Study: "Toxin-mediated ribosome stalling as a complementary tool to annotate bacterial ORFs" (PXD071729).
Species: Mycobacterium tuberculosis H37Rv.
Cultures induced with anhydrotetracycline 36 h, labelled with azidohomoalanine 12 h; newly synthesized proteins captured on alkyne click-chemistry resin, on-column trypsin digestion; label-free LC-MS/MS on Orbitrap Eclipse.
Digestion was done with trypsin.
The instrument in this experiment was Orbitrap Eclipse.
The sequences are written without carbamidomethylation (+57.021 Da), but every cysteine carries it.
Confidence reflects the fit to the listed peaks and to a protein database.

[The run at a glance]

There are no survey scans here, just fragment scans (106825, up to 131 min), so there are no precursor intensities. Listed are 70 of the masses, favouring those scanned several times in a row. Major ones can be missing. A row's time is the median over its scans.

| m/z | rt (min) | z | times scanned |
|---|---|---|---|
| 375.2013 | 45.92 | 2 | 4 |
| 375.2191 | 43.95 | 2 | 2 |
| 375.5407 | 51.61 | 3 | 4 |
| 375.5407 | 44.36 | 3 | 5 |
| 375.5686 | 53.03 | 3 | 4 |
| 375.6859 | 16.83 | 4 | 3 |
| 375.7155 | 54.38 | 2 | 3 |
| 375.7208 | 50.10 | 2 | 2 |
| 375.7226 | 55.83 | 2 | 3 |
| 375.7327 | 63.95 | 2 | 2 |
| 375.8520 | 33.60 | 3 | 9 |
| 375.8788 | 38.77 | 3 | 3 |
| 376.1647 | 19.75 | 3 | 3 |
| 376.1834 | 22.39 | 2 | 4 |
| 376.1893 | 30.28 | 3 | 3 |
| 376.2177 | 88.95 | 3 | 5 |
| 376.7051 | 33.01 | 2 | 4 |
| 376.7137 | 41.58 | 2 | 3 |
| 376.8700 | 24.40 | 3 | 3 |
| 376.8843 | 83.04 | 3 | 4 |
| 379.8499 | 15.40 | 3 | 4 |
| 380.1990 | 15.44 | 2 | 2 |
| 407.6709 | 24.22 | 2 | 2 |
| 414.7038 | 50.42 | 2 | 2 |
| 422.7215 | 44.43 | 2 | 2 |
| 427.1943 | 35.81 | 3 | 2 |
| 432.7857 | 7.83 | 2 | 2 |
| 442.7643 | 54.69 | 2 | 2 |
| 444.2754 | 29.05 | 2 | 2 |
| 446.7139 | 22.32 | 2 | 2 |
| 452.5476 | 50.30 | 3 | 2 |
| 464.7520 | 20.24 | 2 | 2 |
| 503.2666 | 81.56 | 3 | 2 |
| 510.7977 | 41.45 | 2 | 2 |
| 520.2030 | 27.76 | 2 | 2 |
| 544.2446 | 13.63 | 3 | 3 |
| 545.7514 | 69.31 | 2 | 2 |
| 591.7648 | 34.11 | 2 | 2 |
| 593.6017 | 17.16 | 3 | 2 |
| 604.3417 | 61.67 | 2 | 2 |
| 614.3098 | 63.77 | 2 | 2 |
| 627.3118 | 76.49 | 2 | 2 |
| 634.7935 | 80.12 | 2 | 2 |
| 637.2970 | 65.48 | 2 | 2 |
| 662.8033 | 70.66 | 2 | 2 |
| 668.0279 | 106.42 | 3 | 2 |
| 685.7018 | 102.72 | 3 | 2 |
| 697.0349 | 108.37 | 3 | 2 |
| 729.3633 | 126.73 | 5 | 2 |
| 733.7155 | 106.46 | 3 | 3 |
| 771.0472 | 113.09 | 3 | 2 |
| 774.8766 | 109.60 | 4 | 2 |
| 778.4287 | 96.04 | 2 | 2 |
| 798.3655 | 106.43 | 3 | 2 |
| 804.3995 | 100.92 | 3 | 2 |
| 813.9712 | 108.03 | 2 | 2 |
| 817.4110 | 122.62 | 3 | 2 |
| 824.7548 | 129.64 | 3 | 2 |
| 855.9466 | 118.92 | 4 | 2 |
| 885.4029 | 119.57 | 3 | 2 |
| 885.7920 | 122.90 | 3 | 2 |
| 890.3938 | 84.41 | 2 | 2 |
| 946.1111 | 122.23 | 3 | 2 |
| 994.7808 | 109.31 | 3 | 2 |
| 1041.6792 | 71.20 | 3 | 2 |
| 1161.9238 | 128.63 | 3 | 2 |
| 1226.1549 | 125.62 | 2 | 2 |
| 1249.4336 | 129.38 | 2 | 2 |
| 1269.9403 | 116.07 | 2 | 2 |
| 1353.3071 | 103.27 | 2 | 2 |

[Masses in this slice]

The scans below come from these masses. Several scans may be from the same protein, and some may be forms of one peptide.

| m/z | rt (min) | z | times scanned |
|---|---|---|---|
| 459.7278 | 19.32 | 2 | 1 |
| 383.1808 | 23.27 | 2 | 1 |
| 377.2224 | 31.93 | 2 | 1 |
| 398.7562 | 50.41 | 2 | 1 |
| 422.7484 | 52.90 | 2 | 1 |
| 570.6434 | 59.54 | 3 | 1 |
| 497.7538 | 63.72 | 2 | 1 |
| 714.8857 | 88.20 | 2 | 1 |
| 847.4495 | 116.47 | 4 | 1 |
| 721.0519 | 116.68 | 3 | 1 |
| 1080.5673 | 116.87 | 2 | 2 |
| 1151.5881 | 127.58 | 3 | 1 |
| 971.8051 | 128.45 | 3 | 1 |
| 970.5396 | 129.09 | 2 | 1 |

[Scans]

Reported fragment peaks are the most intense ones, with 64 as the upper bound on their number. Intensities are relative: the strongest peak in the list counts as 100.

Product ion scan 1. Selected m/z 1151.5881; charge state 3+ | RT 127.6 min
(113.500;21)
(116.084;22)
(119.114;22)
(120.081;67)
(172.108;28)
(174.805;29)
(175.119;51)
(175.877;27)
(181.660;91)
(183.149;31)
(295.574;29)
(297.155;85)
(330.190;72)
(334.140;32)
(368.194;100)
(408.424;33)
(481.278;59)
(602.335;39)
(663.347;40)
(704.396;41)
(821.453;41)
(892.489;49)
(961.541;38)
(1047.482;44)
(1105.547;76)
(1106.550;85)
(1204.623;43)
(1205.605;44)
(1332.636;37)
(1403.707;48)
Peptide: VPVNPSGGLACFGEAIPAQAIAQVCELTWQLR
Assignment confidence: 60%
Assigned peaks: 368.194 int PAQA | 1106.550 y(8) iso1 | 297.155 int PAQ | 1105.547 y(8) | 120.081 immonium F | 481.278 int PAQAI | 175.119 y(1) | 892.489 b(10) | 1403.707 y(11) | 1204.623 y(9) | 821.453 b(9) | 334.140 int FGE

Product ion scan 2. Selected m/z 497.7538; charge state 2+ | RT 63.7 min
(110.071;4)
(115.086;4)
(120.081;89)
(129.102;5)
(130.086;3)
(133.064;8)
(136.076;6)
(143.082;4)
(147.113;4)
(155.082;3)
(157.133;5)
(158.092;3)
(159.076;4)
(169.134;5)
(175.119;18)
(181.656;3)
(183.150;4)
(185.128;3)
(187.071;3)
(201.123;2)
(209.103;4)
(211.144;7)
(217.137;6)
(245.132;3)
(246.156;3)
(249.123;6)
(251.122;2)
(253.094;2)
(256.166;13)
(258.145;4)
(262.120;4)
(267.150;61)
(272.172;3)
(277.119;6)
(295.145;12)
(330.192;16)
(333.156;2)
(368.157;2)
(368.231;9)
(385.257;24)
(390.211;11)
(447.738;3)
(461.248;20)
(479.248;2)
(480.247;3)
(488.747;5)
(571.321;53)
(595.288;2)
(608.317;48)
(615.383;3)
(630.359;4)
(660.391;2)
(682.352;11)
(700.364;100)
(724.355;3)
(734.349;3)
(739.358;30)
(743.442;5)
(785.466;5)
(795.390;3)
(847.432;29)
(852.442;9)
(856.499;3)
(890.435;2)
Peptide: FFEGEPIR
Assignment confidence: 99%
Assigned peaks: 700.364 y(6) | 120.081 immonium F | 267.150 a(2) | 571.321 y(5) | 847.432 y(7) | 385.257 y(3) | 175.119 y(1) | 295.145 b(2) | 682.352 y(6)-H2O | 368.231 y(3)-NH3 | 211.144 int PI | 249.123 int FE-CO | 277.119 int FE | 488.747 p-H2O 2+ | 183.150 int PI-CO | 159.076 int EG-CO | 158.092 y(1)-NH3 | 187.071 int EG

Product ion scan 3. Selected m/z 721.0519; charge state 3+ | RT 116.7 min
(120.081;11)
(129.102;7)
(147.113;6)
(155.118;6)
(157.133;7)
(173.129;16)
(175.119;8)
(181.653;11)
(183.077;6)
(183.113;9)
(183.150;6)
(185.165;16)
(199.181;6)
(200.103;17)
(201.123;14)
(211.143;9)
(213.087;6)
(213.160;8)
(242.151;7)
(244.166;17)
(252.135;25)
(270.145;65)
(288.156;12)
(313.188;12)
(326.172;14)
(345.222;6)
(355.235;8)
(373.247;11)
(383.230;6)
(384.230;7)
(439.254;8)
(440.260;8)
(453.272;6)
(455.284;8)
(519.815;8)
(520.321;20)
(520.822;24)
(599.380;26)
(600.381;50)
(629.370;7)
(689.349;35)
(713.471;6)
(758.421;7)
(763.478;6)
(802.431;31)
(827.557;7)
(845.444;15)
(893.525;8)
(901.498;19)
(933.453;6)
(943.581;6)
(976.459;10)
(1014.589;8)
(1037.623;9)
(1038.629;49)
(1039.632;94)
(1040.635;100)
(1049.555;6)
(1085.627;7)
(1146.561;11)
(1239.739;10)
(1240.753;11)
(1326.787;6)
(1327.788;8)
Peptide: AQILAGFCDVALVIGADTTPK picked at isotope +1
Assignment confidence: 99%
Assigned peaks: 689.349 y(7) | 802.431 y(8) | 901.498 y(9) | 244.166 y(2) | 200.103 b(2) | 313.188 b(3) | 120.081 immonium F | 1146.561 b(11) | 976.459 b(9) | 1014.589 y(10) | 129.102 y(1)-H2O | 1085.627 y(11) | 183.077 b(2)-NH3 | 147.113 y(1)

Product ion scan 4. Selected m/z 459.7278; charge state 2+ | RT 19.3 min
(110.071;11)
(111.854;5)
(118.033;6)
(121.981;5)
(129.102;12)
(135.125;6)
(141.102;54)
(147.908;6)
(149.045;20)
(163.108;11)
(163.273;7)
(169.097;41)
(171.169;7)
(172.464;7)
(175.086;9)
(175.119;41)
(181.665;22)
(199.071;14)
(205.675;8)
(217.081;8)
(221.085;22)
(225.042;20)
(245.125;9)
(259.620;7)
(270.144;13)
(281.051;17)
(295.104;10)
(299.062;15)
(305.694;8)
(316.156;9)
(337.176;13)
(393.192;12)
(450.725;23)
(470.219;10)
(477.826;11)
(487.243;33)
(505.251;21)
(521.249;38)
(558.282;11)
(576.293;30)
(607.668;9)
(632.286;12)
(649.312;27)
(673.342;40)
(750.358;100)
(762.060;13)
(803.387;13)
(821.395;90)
Peptide: PATQQMSR
Assignment confidence: 99%
Assigned peaks: 750.358 y(6) | 821.395 y(7) | 141.102 a(2) | 169.097 b(2) | 175.119 y(1) | 521.249 y(4) | 649.312 y(5) | 450.725 p-H2O 2+ | 270.144 b(3) | 803.387 y(7)-H2O | 632.286 y(5)-NH3 | 393.192 y(3) | 316.156 y(5)-H2O 2+ | 245.125 y(2)-NH3

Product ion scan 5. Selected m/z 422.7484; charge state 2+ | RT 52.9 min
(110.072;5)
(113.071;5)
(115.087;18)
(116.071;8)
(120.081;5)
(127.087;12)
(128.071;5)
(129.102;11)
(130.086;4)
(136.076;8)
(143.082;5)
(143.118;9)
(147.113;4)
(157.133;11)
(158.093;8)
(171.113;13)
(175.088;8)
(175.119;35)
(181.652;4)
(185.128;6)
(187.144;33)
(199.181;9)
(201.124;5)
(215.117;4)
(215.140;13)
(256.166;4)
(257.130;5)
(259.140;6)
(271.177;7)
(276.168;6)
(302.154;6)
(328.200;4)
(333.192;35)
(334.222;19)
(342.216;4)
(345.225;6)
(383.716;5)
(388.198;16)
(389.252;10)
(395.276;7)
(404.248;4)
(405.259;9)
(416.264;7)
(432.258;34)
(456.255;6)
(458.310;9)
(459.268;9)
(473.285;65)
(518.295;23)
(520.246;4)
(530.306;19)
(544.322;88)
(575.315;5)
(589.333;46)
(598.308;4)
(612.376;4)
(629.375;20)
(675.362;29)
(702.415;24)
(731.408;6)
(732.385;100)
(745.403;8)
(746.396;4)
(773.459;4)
Peptide: AALAELTR
Assignment confidence: 99%
Assigned peaks: 589.333 y(5) | 175.119 y(1) | 702.415 y(6) | 518.295 y(4) | 115.087 a(2) | 389.252 y(3) | 158.093 y(1)-NH3 | 276.168 y(2) | 259.140 y(2)-NH3 | 143.082 b(2) | 773.459 y(7) | 256.166 b(3)
Likely co-fragmented peptide: LGMAGAGLR/2 at m/z 423.24, with 171.113 b(2) | 302.154 b(3) | 345.225 y(3) | 416.264 y(4) | 473.285 y(5) | 544.322 y(6) | 675.362 y(7) | 732.385 y(8)

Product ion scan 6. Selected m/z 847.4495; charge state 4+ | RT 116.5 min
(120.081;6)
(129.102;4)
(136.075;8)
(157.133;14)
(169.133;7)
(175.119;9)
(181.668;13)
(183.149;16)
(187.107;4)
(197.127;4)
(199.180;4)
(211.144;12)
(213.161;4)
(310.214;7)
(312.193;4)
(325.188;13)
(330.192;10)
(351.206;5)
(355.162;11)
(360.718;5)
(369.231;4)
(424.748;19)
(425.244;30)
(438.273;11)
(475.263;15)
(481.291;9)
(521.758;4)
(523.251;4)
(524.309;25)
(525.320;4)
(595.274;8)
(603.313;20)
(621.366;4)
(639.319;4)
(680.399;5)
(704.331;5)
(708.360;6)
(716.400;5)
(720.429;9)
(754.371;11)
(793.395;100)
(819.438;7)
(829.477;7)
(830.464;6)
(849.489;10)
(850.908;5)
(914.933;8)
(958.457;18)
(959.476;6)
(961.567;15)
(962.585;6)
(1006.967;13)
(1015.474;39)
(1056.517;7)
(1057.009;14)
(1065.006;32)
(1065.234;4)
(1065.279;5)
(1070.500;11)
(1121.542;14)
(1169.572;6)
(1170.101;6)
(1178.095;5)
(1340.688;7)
Peptide: AIPIVDVPVQLIVNSQDPYVRPYGYDQTAR
Assignment confidence: 90%
Assigned peaks: 793.395 y(13) 2+ | 1015.474 y(17) 2+ | 1065.006 y(18) 2+ | 425.244 int PIVD | 524.309 int PIVDV | 958.457 y(16) 2+ | 183.149 int IP-CO | 475.263 y(4) | 1121.542 y(19) 2+ | 157.133 a(2) | 325.188 int PVQ | 1006.967 y(17)-NH3 2+ | 211.144 int IP | 1070.500 y(9) | 438.273 int PVQL | 175.119 y(1) | 136.075 immonium Y | 914.933 y(15) 2+ | 310.214 int PIV | 169.133 int VP-CO | 1169.572 y(20)-NH3 2+ | 1178.095 y(20) 2+ | 850.908 y(14) 2+ | 621.366 int PIVDVP | 197.127 int VP | 213.161 int IV

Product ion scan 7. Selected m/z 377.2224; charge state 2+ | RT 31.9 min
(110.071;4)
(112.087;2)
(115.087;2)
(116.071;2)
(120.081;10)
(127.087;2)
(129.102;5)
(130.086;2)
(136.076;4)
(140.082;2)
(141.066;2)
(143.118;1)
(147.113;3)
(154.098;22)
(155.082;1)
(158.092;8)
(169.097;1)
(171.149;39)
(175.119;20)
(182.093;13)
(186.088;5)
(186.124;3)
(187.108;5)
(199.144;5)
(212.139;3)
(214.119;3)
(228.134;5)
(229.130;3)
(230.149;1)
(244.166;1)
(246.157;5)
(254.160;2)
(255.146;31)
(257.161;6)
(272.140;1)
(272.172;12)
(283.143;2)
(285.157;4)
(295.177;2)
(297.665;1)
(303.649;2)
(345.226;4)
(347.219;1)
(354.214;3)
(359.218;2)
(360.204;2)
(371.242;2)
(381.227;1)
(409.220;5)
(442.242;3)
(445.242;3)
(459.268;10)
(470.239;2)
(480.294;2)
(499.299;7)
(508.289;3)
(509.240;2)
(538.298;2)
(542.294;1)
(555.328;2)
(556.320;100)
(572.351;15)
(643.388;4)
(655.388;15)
Peptide: LGTHVAR
Assignment confidence: 80%
Assigned peaks: 175.119 y(1) | 158.092 y(1)-NH3 | 246.157 y(2) | 409.220 b(4) | 345.226 y(3) | 110.071 immonium H | 508.289 b(5) | 229.130 y(2)-NH3 | 480.294 a(5) | 112.087 immonium R-NH3 | 244.166 a(3) | 143.118 a(2) | 381.227 a(4)
Likely co-fragmented peptide: VVGGAVPR/2 at m/z 377.73, with 199.144 b(2) | 272.172 y(2) | 371.242 y(3) | 499.299 y(5) | 556.320 y(6) | 655.388 y(7)

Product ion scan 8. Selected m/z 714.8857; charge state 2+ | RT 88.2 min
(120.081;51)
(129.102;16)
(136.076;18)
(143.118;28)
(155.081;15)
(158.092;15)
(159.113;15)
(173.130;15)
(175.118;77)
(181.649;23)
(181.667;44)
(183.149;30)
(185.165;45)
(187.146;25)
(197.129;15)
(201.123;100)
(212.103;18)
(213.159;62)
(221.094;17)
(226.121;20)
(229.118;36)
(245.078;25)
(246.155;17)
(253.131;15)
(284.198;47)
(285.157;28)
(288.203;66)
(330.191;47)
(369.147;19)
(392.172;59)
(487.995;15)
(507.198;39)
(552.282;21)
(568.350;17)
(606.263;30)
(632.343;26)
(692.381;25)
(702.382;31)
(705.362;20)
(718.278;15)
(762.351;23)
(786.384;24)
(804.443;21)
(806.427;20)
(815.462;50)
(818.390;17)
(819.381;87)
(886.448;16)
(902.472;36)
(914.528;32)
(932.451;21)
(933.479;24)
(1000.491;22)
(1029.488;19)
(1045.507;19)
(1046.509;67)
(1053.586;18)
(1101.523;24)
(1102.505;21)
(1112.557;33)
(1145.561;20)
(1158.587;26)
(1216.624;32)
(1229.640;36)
Peptide: VLAVNLGGVVN[Deamidated]GCR
Assignment confidence: 99%
Assigned peaks: 819.381 y(8) | 175.118 y(1) | 1046.509 y(10) | 213.159 b(2) | 392.172 y(3) | 284.198 b(3) | 185.165 a(2) | 507.198 y(4) | 1216.624 y(12) | 606.263 y(5) | 285.157 int AVN | 762.351 y(7) | 932.451 y(9) | 1145.561 y(11) | 1029.488 y(10)-NH3 | 158.092 y(1)-NH3

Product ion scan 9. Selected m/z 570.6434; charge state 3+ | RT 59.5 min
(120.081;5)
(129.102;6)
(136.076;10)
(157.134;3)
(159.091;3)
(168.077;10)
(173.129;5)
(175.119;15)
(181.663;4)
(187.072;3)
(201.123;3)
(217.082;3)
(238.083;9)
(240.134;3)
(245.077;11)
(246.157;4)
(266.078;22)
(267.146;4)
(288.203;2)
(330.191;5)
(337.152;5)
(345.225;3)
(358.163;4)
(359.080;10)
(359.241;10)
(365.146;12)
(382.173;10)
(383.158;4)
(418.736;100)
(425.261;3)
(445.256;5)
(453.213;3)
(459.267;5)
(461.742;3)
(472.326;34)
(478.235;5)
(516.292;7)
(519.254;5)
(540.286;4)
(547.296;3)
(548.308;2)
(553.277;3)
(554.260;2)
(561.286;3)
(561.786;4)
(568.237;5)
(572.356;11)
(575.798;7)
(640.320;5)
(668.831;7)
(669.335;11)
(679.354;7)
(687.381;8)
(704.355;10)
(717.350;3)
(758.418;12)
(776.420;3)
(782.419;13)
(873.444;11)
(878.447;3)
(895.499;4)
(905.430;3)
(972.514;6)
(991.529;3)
Peptide: not identified
Some peaks fit a peptide that may have been co-isolated: DEIIEDLHR/2 at m/z 570.29, with 175.119 y(1) | 245.077 b(2) | 358.163 b(3) | 425.261 y(3) | 540.286 y(4) | 669.335 y(5) | 782.419 y(6) | 895.499 y(7)

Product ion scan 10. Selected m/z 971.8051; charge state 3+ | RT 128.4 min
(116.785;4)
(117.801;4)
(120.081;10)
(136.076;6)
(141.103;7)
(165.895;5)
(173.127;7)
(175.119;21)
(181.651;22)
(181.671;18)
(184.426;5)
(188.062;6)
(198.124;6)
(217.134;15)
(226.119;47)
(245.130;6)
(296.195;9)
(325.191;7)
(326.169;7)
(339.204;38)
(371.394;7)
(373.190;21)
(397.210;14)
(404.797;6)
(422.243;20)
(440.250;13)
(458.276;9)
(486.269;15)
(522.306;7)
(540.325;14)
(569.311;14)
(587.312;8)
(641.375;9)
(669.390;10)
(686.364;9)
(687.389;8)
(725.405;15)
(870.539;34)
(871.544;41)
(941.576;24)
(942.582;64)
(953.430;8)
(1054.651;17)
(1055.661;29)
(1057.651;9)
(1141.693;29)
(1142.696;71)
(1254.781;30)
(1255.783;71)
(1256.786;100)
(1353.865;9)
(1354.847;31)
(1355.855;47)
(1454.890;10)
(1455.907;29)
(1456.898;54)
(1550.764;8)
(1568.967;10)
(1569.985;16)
Peptide: no reliable match
Some peaks fit a peptide that may have been co-isolated: FPQLTVLSIAPLLASTIR/2 at m/z 970.58, with 175.119 y(1) | 245.130 b(2) | 373.190 b(3) | 486.269 b(4) | 870.539 y(8) | 941.576 y(9) | 1141.693 y(11) | 1254.781 y(12) | 1454.890 y(14)

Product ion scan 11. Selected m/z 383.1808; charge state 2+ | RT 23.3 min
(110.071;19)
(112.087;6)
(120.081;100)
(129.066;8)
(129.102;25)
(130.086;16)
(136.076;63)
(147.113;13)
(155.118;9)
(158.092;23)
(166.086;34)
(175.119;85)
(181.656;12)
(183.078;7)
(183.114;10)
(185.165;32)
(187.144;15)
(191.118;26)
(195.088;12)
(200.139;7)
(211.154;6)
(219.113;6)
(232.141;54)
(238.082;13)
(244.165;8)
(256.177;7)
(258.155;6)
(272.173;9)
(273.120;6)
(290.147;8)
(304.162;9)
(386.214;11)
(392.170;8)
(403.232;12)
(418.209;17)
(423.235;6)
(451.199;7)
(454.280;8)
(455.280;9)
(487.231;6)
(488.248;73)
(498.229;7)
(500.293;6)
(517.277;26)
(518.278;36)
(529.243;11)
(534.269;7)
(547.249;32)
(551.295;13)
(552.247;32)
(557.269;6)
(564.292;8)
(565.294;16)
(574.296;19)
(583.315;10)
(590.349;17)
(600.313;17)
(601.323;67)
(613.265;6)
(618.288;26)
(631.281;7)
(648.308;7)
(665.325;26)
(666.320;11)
Peptide: FAEADGR
Assignment confidence: 98%
Assigned peaks: 120.081 immonium F | 175.119 y(1) | 232.141 y(2) | 547.249 y(5) | 618.288 y(6) | 191.118 a(2) | 158.092 y(1)-NH3 | 418.209 y(4) | 529.243 y(5)-H2O | 219.113 b(2) | 112.087 immonium R-NH3

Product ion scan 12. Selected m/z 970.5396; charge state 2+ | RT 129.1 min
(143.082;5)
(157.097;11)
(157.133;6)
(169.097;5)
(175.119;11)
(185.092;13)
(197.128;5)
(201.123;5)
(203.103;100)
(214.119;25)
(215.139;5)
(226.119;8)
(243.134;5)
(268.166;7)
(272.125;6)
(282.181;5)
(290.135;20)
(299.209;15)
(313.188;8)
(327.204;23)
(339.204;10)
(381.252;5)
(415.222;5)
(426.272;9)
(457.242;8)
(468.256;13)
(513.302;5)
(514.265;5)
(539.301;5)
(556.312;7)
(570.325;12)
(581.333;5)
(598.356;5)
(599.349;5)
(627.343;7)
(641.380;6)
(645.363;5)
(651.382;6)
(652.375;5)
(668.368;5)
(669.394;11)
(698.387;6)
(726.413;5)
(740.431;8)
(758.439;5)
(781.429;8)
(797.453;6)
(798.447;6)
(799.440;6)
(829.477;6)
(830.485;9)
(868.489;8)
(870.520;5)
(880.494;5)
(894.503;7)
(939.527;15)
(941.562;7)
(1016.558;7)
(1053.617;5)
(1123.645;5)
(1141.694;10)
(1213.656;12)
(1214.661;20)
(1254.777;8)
Peptide: AAAIVSGVAQALATIEALSPS
Assignment confidence: 99%
Assigned peaks: 203.103 y(2) | 214.119 b(3) | 327.204 b(4) | 290.135 y(3) | 299.209 a(4) | 939.527 b(11) | 185.092 y(2)-H2O | 570.325 b(7) | 157.097 int GV | 669.394 b(8) | 426.272 b(5) | 740.431 b(9) | 868.489 b(10) | 313.188 int QAL | 651.382 b(8)-H2O | 272.125 y(3)-H2O | 215.139 int TI | 513.302 b(6) | 415.222 int ATIE | 1123.645 b(13) | 201.123 int LS | 243.134 int IE | 143.082 b(2) | 197.128 int TI-H2O

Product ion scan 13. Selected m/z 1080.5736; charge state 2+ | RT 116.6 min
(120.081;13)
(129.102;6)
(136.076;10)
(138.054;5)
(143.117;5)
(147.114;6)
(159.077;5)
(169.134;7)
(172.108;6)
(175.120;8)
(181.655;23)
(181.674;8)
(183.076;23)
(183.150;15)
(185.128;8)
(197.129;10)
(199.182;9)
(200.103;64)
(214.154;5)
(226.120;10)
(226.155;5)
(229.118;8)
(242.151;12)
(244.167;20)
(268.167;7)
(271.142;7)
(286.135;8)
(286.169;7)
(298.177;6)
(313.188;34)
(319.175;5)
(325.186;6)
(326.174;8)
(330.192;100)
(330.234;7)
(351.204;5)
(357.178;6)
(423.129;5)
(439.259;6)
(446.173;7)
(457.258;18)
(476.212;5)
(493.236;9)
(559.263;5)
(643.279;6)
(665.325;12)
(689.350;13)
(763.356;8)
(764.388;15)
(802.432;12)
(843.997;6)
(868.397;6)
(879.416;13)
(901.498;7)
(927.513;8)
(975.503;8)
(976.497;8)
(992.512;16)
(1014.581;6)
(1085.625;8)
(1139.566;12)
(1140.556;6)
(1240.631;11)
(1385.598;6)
Peptide: AQILAGFCDVALVIGADTTPK
Assignment confidence: 90%
Assigned peaks: 200.103 b(2) | 313.188 b(3) | 183.076 b(2)-NH3 | 244.167 y(2) | 120.081 immonium F | 689.350 y(7) | 802.432 y(8) | 242.151 int LAG | 1085.625 y(11) | 901.498 y(9) | 446.173 int CDVA | 172.108 a(2) | 1014.581 y(10) | 147.114 y(1) | 357.178 int IGAD | 129.102 y(1)-H2O | 226.155 y(2)-H2O

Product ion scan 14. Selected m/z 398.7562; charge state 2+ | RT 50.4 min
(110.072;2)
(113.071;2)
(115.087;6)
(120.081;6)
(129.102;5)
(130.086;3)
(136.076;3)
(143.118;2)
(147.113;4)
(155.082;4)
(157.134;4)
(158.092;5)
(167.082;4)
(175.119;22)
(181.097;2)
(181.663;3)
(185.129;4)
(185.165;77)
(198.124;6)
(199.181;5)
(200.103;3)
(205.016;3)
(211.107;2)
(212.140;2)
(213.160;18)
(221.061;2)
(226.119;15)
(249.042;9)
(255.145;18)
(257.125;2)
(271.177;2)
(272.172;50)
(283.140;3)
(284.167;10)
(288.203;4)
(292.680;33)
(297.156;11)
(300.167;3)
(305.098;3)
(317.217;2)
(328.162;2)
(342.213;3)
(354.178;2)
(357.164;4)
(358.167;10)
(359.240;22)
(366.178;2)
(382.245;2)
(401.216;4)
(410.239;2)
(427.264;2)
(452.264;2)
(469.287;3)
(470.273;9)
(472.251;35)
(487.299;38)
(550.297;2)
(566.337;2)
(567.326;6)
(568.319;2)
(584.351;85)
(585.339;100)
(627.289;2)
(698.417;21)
Peptide: VLPQALR
Assignment confidence: 99%
Assigned peaks: 584.351 y(5) | 185.165 a(2) | 487.299 y(4) | 292.680 y(5) 2+ | 359.240 y(3) | 175.119 y(1) | 213.160 b(2) | 226.119 int PQ | 297.156 int PQA | 284.167 y(5)-NH3 2+ | 470.273 y(4)-NH3 | 567.326 y(5)-NH3 | 198.124 int PQ-CO | 158.092 y(1)-NH3 | 157.134 int AL-CO | 288.203 y(2) | 185.129 int AL | 200.103 int QA | 342.213 y(3)-NH3 | 469.287 y(4)-H2O | 271.177 y(2)-NH3 | 410.239 int LPQA
Likely co-fragmented peptide: VLLAEPR/2 at m/z 399.25, with 272.172 y(2) | 401.216 y(3) | 472.251 y(4) | 585.339 y(5) | 698.417 y(6)

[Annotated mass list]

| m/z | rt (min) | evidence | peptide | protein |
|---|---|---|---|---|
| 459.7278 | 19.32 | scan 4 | PATQQMSR | ephD |
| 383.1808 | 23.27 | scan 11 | FAEADGR | mutB |
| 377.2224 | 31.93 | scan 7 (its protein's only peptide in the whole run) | LGTHVAR (uncertain) | mmpL14, if the peptide is right (rests on one peptide) |
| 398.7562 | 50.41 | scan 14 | VLPQALR | ephD |
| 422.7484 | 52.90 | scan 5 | AALAELTR | mutB |
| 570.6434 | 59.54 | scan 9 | unlabelled | - |
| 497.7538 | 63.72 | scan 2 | FFEGEPIR | glgX |
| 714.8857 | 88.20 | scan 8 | VLAVNLGGVVN[Deamidated]GCR | ephD |
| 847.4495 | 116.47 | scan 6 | AIPIVDVPVQLIVNSQDPYVRPYGYDQTAR | ephD |
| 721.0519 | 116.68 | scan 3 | AQILAGFCDVALVIGADTTPK picked at isotope +1 | Probable nonspecific lipid-transfer protein (O06144) |
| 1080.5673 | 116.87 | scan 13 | AQILAGFCDVALVIGADTTPK | Probable nonspecific lipid-transfer protein (O06144) |
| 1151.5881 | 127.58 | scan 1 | VPVNPSGGLACFGEAIPAQAIAQVCELTWQLR (uncertain) | Probable nonspecific lipid-transfer protein (O06144), if the peptide is right |
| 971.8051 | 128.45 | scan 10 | unlabelled | - |
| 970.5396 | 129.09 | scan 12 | AAAIVSGVAQALATIEALSPS | ahpD |

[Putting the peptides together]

- Scans 4, 6, 8 and 14: 4 peptides of Probable oxidoreductase EphD (ephD, P9WGS3). These scans cover residues 2-9, 237-266, 428-441 and 578-584 of its 592 residues.
- Scans 5 and 11: 2 peptides of Probable methylmalonyl-CoA mutase large subunit (mutB, P9WJK5). These scans cover residues 526-533 and 609-615 of its 750 residues.